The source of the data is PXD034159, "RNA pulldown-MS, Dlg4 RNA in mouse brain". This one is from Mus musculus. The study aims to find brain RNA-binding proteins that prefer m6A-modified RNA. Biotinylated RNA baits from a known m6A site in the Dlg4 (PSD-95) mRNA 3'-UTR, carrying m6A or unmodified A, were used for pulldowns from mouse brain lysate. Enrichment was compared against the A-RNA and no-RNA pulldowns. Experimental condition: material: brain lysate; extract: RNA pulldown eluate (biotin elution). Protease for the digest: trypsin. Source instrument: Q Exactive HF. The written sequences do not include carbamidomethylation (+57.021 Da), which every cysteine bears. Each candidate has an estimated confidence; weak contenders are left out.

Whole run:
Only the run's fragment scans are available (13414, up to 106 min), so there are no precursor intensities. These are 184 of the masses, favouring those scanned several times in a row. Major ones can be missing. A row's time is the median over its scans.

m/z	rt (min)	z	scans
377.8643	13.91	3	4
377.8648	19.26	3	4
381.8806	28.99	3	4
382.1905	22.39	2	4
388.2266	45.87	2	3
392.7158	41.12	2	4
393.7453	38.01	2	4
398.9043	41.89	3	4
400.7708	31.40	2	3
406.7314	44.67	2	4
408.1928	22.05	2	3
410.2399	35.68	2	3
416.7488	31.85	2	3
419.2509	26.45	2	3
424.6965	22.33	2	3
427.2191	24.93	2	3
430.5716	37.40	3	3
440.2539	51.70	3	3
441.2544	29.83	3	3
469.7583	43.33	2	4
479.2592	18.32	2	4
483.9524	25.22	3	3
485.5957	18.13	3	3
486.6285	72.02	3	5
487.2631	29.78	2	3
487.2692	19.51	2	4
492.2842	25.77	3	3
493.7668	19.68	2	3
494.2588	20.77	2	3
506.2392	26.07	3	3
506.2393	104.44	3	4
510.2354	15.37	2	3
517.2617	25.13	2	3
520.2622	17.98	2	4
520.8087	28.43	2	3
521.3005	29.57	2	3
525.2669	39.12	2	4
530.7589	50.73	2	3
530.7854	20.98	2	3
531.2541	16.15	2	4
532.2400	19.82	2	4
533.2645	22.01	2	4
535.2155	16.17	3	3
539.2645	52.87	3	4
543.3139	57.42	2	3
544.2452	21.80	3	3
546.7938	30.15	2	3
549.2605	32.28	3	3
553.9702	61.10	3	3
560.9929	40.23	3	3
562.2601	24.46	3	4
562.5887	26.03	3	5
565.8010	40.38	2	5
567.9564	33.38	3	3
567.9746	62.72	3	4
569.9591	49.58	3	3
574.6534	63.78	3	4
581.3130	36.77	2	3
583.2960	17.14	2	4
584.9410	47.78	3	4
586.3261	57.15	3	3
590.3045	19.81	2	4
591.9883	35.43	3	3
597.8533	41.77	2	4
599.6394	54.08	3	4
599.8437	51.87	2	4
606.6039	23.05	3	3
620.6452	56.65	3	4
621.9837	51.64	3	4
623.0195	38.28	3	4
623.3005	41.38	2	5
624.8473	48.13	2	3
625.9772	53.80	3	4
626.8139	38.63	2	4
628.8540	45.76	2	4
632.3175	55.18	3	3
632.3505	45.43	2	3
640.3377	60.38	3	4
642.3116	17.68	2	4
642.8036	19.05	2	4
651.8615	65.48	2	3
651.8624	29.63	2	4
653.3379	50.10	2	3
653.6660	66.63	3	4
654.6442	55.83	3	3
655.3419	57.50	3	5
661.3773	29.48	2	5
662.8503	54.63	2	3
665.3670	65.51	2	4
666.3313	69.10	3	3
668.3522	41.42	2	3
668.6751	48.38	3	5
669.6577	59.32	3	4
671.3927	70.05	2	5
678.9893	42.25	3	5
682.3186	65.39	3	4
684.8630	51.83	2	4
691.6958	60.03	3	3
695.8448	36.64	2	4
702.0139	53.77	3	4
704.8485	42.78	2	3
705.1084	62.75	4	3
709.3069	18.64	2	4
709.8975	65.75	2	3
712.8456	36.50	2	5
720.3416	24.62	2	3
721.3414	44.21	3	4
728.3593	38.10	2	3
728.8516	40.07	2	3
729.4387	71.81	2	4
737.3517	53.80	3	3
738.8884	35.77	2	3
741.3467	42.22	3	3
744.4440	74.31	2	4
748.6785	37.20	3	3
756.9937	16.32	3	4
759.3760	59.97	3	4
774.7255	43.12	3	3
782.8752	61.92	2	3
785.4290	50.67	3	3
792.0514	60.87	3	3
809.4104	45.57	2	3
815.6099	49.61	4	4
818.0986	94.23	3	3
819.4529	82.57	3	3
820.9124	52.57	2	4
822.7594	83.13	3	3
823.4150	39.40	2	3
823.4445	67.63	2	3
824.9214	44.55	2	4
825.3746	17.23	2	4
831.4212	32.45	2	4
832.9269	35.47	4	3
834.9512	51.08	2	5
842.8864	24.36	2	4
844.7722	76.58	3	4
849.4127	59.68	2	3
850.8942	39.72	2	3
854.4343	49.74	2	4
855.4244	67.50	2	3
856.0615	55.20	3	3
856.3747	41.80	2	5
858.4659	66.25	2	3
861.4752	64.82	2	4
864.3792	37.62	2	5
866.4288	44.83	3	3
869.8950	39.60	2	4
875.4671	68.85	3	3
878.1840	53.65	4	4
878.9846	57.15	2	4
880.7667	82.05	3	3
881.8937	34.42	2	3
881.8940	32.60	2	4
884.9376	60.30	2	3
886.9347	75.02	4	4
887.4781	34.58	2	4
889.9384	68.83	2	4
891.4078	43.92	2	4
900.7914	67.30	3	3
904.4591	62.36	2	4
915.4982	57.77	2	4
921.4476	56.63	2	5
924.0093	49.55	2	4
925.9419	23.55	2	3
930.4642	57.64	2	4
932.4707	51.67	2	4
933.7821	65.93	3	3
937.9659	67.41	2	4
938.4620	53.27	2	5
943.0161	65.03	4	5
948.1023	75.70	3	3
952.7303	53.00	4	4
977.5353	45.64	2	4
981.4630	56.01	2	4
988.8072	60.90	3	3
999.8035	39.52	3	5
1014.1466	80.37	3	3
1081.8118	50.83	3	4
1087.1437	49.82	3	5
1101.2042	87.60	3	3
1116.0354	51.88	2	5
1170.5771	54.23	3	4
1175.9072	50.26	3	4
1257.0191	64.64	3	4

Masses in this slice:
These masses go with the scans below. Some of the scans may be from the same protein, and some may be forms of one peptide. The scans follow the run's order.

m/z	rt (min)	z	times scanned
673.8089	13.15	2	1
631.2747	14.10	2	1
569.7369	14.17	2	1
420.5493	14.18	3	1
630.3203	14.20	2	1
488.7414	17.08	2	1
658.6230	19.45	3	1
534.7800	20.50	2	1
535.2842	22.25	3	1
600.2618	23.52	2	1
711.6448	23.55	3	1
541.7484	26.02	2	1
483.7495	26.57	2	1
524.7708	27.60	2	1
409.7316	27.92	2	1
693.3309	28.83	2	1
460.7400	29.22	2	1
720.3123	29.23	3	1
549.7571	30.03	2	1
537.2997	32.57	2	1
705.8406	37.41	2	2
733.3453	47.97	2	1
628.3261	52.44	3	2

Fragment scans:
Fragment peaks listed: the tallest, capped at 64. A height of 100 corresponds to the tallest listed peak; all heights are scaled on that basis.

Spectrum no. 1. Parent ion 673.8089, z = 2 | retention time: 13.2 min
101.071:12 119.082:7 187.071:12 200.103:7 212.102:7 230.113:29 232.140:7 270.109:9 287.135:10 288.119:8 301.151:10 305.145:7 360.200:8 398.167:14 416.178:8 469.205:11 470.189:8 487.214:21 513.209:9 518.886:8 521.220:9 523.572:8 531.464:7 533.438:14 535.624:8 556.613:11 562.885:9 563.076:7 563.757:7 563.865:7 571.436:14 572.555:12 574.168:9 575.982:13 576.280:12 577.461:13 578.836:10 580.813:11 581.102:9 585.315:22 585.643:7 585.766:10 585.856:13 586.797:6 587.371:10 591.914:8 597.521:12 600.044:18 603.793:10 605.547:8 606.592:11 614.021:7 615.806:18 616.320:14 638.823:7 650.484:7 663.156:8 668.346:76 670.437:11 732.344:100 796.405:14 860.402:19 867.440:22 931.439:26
Suggested sequence: ADTQAQPQM(ox)QGR
Assignment confidence: 0.99
Assigned peaks:
232.140,y2
360.200,y3
732.344,y6
860.402,y7
931.439,y8
187.071,b2
288.119,b3
416.178,b4
487.214,b5
668.346,y6-64
796.405,y7-64
867.440,y8-64
270.109,b3-18
398.167,b4-18
469.205,b5-18
470.189,b5-17
301.151,int(TQA)
101.071,Imm-Q

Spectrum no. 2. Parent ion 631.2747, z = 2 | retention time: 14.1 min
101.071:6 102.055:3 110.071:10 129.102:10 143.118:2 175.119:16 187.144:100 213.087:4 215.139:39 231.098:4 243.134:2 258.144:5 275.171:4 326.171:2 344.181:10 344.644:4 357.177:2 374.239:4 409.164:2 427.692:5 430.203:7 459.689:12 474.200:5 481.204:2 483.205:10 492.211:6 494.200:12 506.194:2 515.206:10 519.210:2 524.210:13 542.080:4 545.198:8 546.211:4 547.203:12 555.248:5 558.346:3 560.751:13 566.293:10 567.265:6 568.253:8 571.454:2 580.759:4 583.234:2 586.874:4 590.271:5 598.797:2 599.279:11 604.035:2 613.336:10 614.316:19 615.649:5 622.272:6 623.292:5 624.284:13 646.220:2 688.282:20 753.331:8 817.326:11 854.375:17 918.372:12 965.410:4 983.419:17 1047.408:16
Suggested sequence: TLETEGHGM(ox)DR
Assignment confidence: 0.99
Assigned peaks:
175.119,y1
494.200,y4
688.282,y6
344.644,y6^2
817.326,y7
409.164,y7^2
918.372,y8
459.689,y8^2
1047.408,y9
524.210,y9^2
580.759,y10^2
215.139,b2
344.181,b3
430.203,y4-64
567.265,y5-64
624.284,y6-64
753.331,y7-64
854.375,y8-64
427.692,y8-64^2
983.419,y9-64
492.211,y9-64^2
515.206,y9-18^2
326.171,b3-18
187.144,a2
599.279,parent-64^2
622.272,parent-18^2
213.087,int(ET-18)
231.098,int(ET)
243.134,int(LE)
102.055,Imm-E
110.071,Imm-H

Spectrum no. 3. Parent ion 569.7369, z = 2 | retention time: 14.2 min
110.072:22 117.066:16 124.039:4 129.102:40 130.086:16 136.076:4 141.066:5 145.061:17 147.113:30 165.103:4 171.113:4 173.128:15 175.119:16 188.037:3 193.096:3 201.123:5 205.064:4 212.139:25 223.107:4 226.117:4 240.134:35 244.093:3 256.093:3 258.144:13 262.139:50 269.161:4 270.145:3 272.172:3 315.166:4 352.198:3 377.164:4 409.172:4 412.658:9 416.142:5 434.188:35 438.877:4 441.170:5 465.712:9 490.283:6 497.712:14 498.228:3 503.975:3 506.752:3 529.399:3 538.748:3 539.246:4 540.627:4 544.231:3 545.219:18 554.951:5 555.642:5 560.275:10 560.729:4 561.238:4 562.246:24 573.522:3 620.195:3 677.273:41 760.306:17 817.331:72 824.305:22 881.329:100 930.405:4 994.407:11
Suggested sequence: GSLGM(ox)DQGDDK
Assignment confidence: 0.99
Assigned peaks:
147.113,y1
262.139,y2
377.164,y3
434.188,y4
562.246,y5
677.273,y6
824.305,y7
412.658,y7^2
881.329,y8
441.170,y8^2
994.407,y9
497.712,y9^2
145.061,b2
258.144,b3
315.166,b4
129.102,y1-18
130.086,y1-17
544.231,y5-18
545.219,y5-17
760.306,y7-64
817.331,y8-64
409.172,y8-64^2
465.712,y9-64^2
240.134,b3-18
117.066,a2
560.729,parent-18^2
171.113,int(LG)
173.128,int(SL-28)
201.123,int(SL)
205.064,int(GM(ox))
244.093,int(DQ)
416.142,int(DQGD)

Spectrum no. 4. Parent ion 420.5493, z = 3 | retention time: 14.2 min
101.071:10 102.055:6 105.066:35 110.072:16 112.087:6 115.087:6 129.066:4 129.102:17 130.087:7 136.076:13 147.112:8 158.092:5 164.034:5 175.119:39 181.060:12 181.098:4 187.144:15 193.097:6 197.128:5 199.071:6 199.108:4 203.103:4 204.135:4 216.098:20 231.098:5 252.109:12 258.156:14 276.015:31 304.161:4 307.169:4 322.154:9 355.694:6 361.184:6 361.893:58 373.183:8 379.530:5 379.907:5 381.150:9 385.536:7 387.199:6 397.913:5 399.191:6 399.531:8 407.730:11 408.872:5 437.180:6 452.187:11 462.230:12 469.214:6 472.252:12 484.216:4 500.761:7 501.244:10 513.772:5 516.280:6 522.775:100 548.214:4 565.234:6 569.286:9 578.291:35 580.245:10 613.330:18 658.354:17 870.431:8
Suggested sequence: SQTERPVTADR
Assignment confidence: 0.99
Assigned peaks:
175.119,y1
361.184,y3
181.098,y3^2
462.230,y4
658.354,y6
407.730,y7^2
472.252,y8^2
522.775,y9^2
216.098,b2
158.092,y1-17
513.772,y9-18^2
578.291,y10-17^2
199.071,b2-17
387.199,int(TER)
101.071,Imm-Q
102.055,Imm-E
112.087,Imm-R-17
Likely co-fragmented peptide: NHEAQIQDM(ox)R, 3+, precursor 419.86. Ions: b2 252.109, y2 322.154, b3 381.150, y3 437.180, b4 452.187, b5 580.245

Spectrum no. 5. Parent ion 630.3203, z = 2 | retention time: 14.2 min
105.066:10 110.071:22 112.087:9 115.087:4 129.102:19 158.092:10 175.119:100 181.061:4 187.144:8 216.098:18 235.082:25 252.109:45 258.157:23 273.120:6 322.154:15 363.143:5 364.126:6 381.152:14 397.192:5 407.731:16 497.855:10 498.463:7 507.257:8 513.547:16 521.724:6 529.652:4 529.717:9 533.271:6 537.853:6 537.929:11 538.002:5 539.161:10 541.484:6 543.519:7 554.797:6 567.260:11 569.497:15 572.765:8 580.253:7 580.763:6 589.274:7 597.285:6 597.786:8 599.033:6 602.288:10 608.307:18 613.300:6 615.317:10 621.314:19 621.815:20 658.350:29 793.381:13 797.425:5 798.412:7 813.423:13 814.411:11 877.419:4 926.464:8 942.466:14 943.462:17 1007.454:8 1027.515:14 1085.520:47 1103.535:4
Same neutral mass as scan 4, in a different charge state and at about the same time. The peaks in common include that scan's b2, y1, y6 and y7^2.
Suggested sequence: SQTERPVTADR
Assignment confidence: 0.99
Assigned peaks:
175.119,y1
658.350,y6
407.731,y7^2
216.098,b2
602.288,b5
798.412,b7
1085.520,b10
158.092,y1-17
273.120,y2-17
797.425,y7-17
926.464,y8-17
1027.515,y9-17
621.314,parent-18^2
112.087,Imm-R-17
621.815,parent-18^2+i

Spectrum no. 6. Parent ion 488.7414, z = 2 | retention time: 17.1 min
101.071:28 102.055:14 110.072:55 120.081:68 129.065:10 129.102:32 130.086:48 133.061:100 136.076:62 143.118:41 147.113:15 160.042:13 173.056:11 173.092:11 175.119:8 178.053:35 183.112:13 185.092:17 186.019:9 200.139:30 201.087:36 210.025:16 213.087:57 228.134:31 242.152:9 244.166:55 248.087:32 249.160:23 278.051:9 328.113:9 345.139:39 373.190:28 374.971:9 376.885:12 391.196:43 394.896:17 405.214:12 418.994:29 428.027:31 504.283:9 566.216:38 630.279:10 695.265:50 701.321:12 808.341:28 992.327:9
Suggested sequence: QVYIQPDN
Assignment confidence: 0.99
Assigned peaks:
133.061,y1
248.087,y2
345.139,y3
228.134,b2
391.196,b3
504.283,b4
328.113,y3-17
373.190,b3-18
101.071,a1
200.139,a2
405.214,int(YIQ)
136.076,Imm-Y

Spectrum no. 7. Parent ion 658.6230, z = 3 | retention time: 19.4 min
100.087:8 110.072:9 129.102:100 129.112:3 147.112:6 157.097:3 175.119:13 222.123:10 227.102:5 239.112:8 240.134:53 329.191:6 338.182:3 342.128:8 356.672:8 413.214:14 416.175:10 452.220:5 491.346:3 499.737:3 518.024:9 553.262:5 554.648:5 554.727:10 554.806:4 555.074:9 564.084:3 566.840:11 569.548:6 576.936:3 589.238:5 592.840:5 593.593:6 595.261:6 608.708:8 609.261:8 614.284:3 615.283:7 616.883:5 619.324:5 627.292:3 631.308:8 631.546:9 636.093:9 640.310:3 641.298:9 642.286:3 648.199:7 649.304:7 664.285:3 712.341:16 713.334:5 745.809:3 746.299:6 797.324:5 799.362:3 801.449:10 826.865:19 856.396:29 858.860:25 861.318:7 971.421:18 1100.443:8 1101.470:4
Suggested sequence: EKPEDM(ox)KEN(deam)GSPYNYR
Assignment confidence: 0.99
Assigned peaks:
175.119,y1
338.182,y2
452.220,y3
615.283,y4
712.341,y5
356.672,y5^2
799.362,y6
856.396,y7
971.421,y8
1100.443,y9
745.809,y12^2
858.860,y14^2
746.299,b6
826.865,y14-64^2
240.134,b2-18
342.128,int(PED)
129.112,Imm-R

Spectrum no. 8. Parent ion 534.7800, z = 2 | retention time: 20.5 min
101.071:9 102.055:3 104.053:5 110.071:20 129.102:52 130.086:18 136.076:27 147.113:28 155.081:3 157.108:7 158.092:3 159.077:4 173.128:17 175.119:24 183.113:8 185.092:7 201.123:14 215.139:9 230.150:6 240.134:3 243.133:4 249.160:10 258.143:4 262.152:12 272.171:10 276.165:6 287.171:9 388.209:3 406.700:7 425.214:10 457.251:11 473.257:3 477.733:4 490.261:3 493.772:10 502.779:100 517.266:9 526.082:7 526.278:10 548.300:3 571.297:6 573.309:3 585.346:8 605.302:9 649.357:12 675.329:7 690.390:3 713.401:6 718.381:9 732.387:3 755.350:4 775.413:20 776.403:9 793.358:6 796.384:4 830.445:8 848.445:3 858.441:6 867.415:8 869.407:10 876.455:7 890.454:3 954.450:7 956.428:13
Suggested sequence: RPSYTLGM(ox)K
Assignment confidence: 0.98
Assigned peaks:
147.113,y1
605.302,b5
718.381,b6
775.413,b7
388.209,b7^2
129.102,y1-18
130.086,y1-17
230.150,y2-64
287.171,y3-64
848.445,y8-64
858.441,b8-64
690.390,a6
502.779,parent-64^2
104.053,Imm-M
136.076,Imm-Y

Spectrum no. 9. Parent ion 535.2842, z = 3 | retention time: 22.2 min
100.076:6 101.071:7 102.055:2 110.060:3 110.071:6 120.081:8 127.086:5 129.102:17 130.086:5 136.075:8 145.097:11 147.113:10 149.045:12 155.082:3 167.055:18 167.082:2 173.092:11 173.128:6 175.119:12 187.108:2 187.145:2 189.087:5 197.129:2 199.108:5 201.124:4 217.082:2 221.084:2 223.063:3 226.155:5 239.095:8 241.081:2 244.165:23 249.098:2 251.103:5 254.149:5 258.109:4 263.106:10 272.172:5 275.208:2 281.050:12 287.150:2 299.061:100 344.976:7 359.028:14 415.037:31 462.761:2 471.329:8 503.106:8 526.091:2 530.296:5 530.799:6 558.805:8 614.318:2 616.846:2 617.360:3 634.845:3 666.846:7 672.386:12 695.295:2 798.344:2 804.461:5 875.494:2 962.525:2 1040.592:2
Suggested sequence: ATVSEGPSASVM(ox)PVKK
Assignment confidence: 0.99
Assigned peaks:
147.113,y1
275.208,y2
471.329,y4
804.461,y7
875.494,y8
962.525,y9
530.296,y10^2
558.805,y11^2
666.846,y13^2
173.092,b2
129.102,y1-18
130.086,y1-17
614.318,y12-18^2
634.845,y13-64^2
155.082,b2-18
254.149,b3-18
145.097,a2
244.165,a3
102.055,Imm-E
530.799,y10^2+i

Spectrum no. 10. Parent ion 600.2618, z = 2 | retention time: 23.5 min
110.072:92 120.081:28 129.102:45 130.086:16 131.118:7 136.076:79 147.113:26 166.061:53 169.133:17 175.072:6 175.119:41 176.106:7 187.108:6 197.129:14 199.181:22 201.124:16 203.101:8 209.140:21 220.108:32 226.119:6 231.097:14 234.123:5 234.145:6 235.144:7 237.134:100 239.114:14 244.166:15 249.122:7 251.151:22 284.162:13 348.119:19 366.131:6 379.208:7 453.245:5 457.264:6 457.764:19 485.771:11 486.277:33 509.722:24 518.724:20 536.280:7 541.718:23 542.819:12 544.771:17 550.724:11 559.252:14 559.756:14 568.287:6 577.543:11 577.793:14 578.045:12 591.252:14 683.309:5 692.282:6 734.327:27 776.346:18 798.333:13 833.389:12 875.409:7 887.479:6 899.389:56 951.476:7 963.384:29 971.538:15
Suggested sequence: VHTDDFYM(ox)R
Assignment confidence: 0.90
Assigned peaks:
175.119,y1
963.384,y7
550.724,y8^2
237.134,b2
568.287,y4-64
899.389,y7-64
541.718,y8-18^2
209.140,a2
591.252,parent-18^2
110.072,Imm-H
120.081,Imm-F
136.076,Imm-Y

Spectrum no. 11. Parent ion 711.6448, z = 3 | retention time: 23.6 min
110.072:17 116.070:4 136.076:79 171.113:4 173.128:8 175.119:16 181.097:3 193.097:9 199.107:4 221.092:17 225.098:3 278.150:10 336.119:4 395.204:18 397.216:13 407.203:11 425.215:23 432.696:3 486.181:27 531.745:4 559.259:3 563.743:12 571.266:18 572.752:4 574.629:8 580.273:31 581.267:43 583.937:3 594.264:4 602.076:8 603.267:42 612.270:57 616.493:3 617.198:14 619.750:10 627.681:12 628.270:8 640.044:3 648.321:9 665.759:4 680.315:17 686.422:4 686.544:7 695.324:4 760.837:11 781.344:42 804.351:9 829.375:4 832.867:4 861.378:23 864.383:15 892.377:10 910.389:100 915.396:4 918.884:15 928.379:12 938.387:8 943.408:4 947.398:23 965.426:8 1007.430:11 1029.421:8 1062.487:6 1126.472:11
Suggested sequence: SISHPESGDPPTM(ox)AEGEGYR
Assignment confidence: 0.90
Assigned peaks:
175.119,y1
395.204,y3
581.267,y5
781.344,y7
928.379,y8
1029.421,y9
1126.472,y10
563.743,y10^2
612.270,y11^2
425.215,b4
910.389,b9
1007.430,b10
603.267,b12^2
864.383,y8-64
965.426,y9-64
1062.487,y10-64
531.745,y10-64^2
580.273,y11-64^2
407.203,b4-18
892.377,b9-18
594.264,b12-18^2
173.128,a2
397.216,a4
171.113,int(PT-28)
181.097,int(PT-18)
193.097,int(GY-28)
199.107,int(PT)
221.092,int(GY)
225.098,int(SH)
486.181,int(PESGD)
110.072,Imm-H
136.076,Imm-Y

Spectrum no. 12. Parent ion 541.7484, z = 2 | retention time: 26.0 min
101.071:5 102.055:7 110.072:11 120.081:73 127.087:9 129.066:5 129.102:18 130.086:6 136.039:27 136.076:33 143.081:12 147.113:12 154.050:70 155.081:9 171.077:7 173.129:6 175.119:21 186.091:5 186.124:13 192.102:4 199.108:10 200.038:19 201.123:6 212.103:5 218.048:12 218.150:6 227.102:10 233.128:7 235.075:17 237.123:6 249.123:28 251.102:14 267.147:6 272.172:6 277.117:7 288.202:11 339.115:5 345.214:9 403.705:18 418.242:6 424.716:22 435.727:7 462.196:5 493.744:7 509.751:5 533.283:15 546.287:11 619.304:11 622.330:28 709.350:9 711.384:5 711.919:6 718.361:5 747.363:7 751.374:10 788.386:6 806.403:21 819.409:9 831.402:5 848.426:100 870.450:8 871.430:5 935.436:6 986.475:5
Suggested sequence: SM(ox)PEGFGVSR
Assignment confidence: 0.99
Assigned peaks:
175.119,y1
418.242,y4
622.330,y6
751.374,y7
848.426,y8
424.716,y8^2
235.075,b2
831.402,y8-17
171.077,b2-64
509.751,parent-64^2
102.055,Imm-E
120.081,Imm-F
Likely co-fragmented peptide: FEPYSNPTK, 2+, precursor 541.76. Ions: y1 147.113, b2 277.117, y3 345.214, y5 546.287, y6 709.350, y7 806.403

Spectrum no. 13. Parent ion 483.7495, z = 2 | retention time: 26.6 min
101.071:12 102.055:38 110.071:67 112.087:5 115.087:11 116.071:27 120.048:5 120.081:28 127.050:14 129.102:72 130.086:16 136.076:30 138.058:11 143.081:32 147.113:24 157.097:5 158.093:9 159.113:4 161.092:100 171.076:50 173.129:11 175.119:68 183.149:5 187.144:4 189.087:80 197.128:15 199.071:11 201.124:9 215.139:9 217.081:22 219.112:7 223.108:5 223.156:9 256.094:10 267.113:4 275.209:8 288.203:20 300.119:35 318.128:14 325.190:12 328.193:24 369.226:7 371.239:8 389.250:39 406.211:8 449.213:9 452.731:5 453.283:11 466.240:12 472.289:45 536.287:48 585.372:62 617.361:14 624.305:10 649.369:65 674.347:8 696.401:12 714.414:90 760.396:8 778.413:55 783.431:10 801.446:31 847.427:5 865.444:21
Suggested sequence: TSELM(ox)TLR
Assignment confidence: 0.99
Assigned peaks:
175.119,y1
288.203,y2
389.250,y3
536.287,y4
649.369,y5
325.190,y5^2
778.413,y6
865.444,y7
189.087,b2
318.128,b3
158.093,y1-17
371.239,y3-18
472.289,y4-64
585.372,y5-64
714.414,y6-64
760.396,y6-18
801.446,y7-64
847.427,y7-18
171.076,b2-18
300.119,b3-18
161.092,a2
187.144,int(TL-28)
197.128,int(TL-18)
199.071,int(SE-18)
215.139,int(TL)
217.081,int(SE)
102.055,Imm-E
112.087,Imm-R-17

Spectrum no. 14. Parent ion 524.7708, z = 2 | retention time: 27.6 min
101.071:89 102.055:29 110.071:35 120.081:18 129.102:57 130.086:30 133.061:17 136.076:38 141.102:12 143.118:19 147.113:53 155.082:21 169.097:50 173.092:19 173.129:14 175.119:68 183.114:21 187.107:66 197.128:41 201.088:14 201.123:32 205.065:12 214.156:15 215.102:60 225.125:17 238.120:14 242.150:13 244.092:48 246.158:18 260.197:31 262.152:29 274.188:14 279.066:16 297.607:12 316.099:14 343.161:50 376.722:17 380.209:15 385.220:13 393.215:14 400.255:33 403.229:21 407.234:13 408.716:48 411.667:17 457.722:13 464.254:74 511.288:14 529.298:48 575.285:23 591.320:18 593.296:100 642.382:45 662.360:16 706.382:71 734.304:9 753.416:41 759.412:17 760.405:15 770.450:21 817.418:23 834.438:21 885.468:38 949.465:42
Suggested sequence: VDQLEGM(ox)LK
Assignment confidence: 0.99
Assigned peaks:
147.113,y1
260.197,y2
407.234,y3
464.254,y4
593.296,y5
706.382,y6
834.438,y7
949.465,y8
215.102,b2
343.161,b3
129.102,y1-18
130.086,y1-17
400.255,y4-64
529.298,y5-64
575.285,y5-18
642.382,y6-64
817.418,y7-17
408.716,y7-18^2
885.468,y8-64
187.107,a2
101.071,Imm-Q
102.055,Imm-E

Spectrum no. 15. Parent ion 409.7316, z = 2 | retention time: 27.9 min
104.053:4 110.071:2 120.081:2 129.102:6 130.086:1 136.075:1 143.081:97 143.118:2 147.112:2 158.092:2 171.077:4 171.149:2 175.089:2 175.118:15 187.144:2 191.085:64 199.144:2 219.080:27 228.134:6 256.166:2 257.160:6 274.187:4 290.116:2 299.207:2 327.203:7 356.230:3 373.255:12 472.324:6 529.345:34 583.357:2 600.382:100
Suggested sequence: M(ox)AAALAVR
Assignment confidence: 0.98
Assigned peaks:
175.118,y1
274.187,y2
529.345,y5
600.382,y6
219.080,b2
290.116,b3
158.092,y1-17
257.160,y2-17
583.357,y6-17
191.085,a2
143.081,int(AA)
256.166,int(AAL)
327.203,int(AAAL)
104.053,Imm-M

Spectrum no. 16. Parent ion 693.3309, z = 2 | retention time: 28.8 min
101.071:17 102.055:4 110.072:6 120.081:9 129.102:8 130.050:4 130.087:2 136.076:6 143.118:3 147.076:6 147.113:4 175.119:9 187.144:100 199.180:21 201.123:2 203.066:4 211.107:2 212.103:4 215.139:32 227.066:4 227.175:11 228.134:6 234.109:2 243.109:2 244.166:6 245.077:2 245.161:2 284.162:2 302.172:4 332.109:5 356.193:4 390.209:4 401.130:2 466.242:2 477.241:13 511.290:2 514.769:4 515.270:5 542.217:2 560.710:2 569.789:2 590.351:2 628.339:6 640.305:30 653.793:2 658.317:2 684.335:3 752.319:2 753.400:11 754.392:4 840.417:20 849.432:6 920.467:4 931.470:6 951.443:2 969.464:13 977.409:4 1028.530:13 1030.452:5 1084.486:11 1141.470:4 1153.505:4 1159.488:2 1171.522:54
Suggested sequence: TLSDESIYSSQR
Assignment confidence: 0.99
Assigned peaks:
175.119,y1
390.209,y3
477.241,y4
640.305,y5
840.417,y7
969.464,y8
1084.486,y9
1171.522,y10
215.139,b2
302.172,b3
1153.505,y10-18
284.162,b3-18
187.144,a2
201.123,int(LS)
203.066,int(SD)
227.066,int(DE-18)
245.077,int(DE)
332.109,int(SDE)
101.071,Imm-Q
102.055,Imm-E
136.076,Imm-Y

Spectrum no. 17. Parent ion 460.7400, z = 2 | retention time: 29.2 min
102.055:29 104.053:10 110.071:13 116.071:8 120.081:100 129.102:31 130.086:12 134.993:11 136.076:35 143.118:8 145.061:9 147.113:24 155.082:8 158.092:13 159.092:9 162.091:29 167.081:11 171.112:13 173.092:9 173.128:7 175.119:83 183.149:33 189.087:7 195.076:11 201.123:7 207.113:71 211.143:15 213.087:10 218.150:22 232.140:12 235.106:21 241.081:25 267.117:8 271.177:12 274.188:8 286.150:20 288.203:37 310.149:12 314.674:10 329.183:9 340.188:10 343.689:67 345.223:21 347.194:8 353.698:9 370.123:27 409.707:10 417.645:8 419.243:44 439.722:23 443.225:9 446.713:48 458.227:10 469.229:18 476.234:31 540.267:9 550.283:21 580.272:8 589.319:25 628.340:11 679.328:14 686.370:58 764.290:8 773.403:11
Suggested sequence: FSPIEEAK
Assignment confidence: 0.99
Assigned peaks:
147.113,y1
218.150,y2
347.194,y3
476.234,y4
589.319,y5
686.370,y6
343.689,y6^2
773.403,y7
235.106,b2
129.102,y1-18
130.086,y1-17
201.123,y2-17
329.183,y3-18
458.227,y4-18
207.113,a2
340.188,int(PIE)
469.229,int(PIEE)
540.267,int(PIEEA)
102.055,Imm-E
120.081,Imm-F

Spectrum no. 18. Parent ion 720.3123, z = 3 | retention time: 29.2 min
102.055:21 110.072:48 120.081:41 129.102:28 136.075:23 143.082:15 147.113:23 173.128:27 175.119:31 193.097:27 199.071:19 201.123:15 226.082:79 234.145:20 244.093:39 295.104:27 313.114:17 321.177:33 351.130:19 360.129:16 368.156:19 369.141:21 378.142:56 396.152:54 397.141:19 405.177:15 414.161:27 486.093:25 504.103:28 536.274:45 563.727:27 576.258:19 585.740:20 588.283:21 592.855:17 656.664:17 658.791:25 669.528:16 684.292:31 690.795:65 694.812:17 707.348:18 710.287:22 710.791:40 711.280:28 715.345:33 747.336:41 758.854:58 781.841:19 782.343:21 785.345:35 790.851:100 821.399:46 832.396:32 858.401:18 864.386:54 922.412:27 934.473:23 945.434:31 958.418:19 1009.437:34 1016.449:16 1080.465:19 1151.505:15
Suggested sequence: ENSTFSINDAASHTSTM(ox)SSR
Assignment confidence: 0.99
Assigned peaks:
175.119,y1
684.292,y6
785.345,y7
922.412,y8
1009.437,y9
1080.465,y10
1151.505,y11
576.258,y11^2
690.795,y13^2
747.336,y14^2
790.851,y15^2
864.386,y16^2
958.418,y18^2
244.093,b2
781.841,b15^2
858.401,y8-64
945.434,y9-64
658.791,y13-64^2
758.854,y15-64^2
782.343,y15-17^2
226.082,b2-18
313.114,b3-18
414.161,b4-18
102.055,a1
143.082,int(AA)
173.128,int(SI-28)
201.123,int(SI)
110.072,Imm-H
120.081,Imm-F

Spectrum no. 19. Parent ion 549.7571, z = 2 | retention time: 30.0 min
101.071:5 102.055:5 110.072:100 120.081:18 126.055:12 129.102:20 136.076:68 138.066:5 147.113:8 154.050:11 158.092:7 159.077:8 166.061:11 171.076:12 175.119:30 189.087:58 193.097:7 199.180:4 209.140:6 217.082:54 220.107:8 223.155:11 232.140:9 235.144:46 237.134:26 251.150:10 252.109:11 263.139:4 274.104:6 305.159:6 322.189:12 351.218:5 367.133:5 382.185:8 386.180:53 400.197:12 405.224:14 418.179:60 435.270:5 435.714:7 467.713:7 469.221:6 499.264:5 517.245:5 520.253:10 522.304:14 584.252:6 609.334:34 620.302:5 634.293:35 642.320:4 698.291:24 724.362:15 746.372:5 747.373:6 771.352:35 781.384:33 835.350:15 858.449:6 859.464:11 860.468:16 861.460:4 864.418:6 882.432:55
Suggested sequence: SETGDSSIFR
Assignment confidence: 0.99
Assigned peaks:
175.119,y1
322.189,y2
435.270,y3
522.304,y4
609.334,y5
724.362,y6
781.384,y7
882.432,y8
217.082,b2
158.092,y1-17
305.159,y2-17
864.418,y8-18
189.087,a2
274.104,int(TGD)
102.055,Imm-E
120.081,Imm-F

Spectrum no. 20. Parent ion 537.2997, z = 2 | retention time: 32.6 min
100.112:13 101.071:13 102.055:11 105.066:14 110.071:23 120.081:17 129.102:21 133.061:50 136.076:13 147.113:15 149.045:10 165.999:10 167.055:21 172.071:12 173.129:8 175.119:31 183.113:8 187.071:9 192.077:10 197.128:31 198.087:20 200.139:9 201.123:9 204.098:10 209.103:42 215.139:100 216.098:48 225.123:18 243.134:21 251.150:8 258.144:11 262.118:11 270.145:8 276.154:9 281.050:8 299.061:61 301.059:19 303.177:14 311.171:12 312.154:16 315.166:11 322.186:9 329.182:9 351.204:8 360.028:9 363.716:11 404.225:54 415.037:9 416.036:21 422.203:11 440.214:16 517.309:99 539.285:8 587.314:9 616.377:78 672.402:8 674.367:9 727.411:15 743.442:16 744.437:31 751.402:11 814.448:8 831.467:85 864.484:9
Suggested sequence: ELSQVLTQR
Assignment confidence: 0.99
Assigned peaks:
175.119,y1
303.177,y2
404.225,y3
517.309,y4
616.377,y5
744.437,y6
831.467,y7
243.134,b2
727.411,y6-17
363.716,y6-18^2
814.448,y7-17
225.123,b2-18
312.154,b3-18
440.214,b4-18
539.285,b5-18
102.055,a1
215.139,a2
173.129,int(LS-28)
183.113,int(LS-18)
198.087,int(SQ-18)
201.123,int(LS)
216.098,int(SQ)
311.171,int(LSQ-18)
315.166,int(SQV)
329.182,int(LSQ)
101.071,Imm-Q

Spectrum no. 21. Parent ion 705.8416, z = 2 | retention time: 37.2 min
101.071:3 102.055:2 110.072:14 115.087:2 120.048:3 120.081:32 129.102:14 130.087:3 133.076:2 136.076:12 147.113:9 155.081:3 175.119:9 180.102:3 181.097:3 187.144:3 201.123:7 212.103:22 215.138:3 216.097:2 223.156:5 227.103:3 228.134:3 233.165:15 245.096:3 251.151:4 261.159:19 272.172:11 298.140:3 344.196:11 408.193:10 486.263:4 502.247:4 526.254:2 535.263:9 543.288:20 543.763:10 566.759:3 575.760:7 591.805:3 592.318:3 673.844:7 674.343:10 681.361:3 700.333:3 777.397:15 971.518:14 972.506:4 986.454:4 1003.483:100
Suggested sequence: FLM(ox)PEAYPSSPR
Assignment confidence: 0.99
Assigned peaks:
175.119,y1
272.172,y2
543.288,y5
777.397,y7
1003.483,y9
502.247,y9^2
575.760,y10^2
261.159,b2
408.193,b3
526.254,y5-17
986.454,y9-17
543.763,y10-64^2
566.759,y10-18^2
344.196,b3-64
233.165,a2
673.844,parent-64^2
227.103,int(PE)
245.096,int(M(ox)P)
298.140,int(PEA)
102.055,Imm-E
120.081,Imm-F
136.076,Imm-Y
674.343,parent-64^2+i

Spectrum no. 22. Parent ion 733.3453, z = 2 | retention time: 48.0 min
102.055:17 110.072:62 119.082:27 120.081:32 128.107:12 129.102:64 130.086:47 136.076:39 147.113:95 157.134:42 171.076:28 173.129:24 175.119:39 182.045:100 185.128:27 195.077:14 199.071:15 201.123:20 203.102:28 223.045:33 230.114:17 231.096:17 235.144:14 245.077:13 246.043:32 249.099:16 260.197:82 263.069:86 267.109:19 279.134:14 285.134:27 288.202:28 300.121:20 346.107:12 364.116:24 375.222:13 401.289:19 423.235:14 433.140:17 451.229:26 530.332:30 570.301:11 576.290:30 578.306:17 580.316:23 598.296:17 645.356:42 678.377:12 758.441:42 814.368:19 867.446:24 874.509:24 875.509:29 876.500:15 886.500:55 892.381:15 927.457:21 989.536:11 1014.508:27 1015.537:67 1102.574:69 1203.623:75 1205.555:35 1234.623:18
Suggested sequence: DM(ox)TSEQLDEILR
Assignment confidence: 0.99
Assigned peaks:
175.119,y1
288.202,y2
401.289,y3
530.332,y4
645.356,y5
758.441,y6
886.500,y7
1015.537,y8
1102.574,y9
1203.623,y10
263.069,b2
364.116,b3
199.071,b2-64
300.121,b3-64
346.107,b3-18
433.140,b4-18
102.055,Imm-E

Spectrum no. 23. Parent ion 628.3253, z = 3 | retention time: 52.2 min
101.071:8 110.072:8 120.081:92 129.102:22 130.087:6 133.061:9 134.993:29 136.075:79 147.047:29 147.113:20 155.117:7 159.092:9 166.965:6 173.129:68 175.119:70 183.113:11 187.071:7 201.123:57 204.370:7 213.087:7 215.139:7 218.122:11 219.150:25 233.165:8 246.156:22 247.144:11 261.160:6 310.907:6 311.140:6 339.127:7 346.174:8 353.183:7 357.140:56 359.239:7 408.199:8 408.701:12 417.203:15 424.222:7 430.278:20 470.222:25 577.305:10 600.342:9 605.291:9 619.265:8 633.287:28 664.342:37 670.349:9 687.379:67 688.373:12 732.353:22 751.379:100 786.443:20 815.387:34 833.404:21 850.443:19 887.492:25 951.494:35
Suggested sequence: LSPGSDIYVTVSSM(ox)ALAR
Assignment confidence: 0.99
Assigned peaks:
175.119,y1
246.156,y2
359.239,y3
430.278,y4
664.342,y6
751.379,y7
850.443,y8
951.494,y9
201.123,b2
833.404,b8
687.379,y7-64
786.443,y8-64
887.492,y9-64
183.113,b2-18
424.222,b5-18
815.387,b8-18
173.129,a2
357.140,int(PGSD)
470.222,int(PGSDI)
633.287,int(PGSDIY)
136.075,Imm-Y

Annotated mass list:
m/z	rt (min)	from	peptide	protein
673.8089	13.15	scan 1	ADTQAQPQM(ox)QGR	Bsn
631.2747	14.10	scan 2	TLETEGHGM(ox)DR	Sipa1l1
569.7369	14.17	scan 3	GSLGM(ox)DQGDDK	Sipa1l1
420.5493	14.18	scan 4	SQTERPVTADR	Sipa1l1
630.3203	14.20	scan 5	SQTERPVTADR	Sipa1l1
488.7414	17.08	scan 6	QVYIQPDN	Capzb
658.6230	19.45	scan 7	EKPEDM(ox)KEN(deam)GSPYNYR	Sipa1l1
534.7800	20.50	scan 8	RPSYTLGM(ox)K	Sipa1l1
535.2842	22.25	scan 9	ATVSEGPSASVM(ox)PVKK	Pip5k1a
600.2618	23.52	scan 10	VHTDDFYM(ox)R	Sipa1l1
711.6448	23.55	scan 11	SISHPESGDPPTM(ox)AEGEGYR	Acot11
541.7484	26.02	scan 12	SM(ox)PEGFGVSR	Sipa1l1
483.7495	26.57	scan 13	TSELM(ox)TLR	Sipa1l1
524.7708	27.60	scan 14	VDQLEGM(ox)LK	Sipa1l1
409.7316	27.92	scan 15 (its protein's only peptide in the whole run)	M(ox)AAALAVR	Psmb6 (rests on one peptide)
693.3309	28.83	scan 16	TLSDESIYSSQR	Sipa1l1
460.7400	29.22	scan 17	FSPIEEAK	Bsn
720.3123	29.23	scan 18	ENSTFSINDAASHTSTM(ox)SSR	Sipa1l1
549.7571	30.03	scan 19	SETGDSSIFR	Sipa1l1
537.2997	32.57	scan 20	ELSQVLTQR	Capzb
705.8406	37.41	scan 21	FLM(ox)PEAYPSSPR	Sipa1l1
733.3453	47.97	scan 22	DM(ox)TSEQLDEILR	Atp1a2
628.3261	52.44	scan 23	LSPGSDIYVTVSSM(ox)ALAR	Sipa1l1

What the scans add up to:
- Scans 1 and 17: 2 peptides of Protein bassoon (Bsn, O88737). These scans cover residues 3381-3388 and 3748-3759 of its 3942 residues.
- Scans 2, 3, 4, 5, 7, 8, 10, 12, 13, 14, 16, 18, 19, 21 and 23: 14 peptides of Signal-induced proliferation-associated 1-like protein 1 (Sipa1l1, Q8C0T5). These scans cover residues 7-17, 29-37, 153-164, 288-297, 396-406, 521-536, 541-548, 1126-1143, 1170-1179, 1355-1365, 1389-1408, 1562-1573, 1609-1617 and 1719-1727 of its 1782 residues.
- Scans 6 and 20: 2 peptides of F-actin-capping protein subunit beta (Capzb, P47757). These scans cover residues 261-277 of its 277 residues.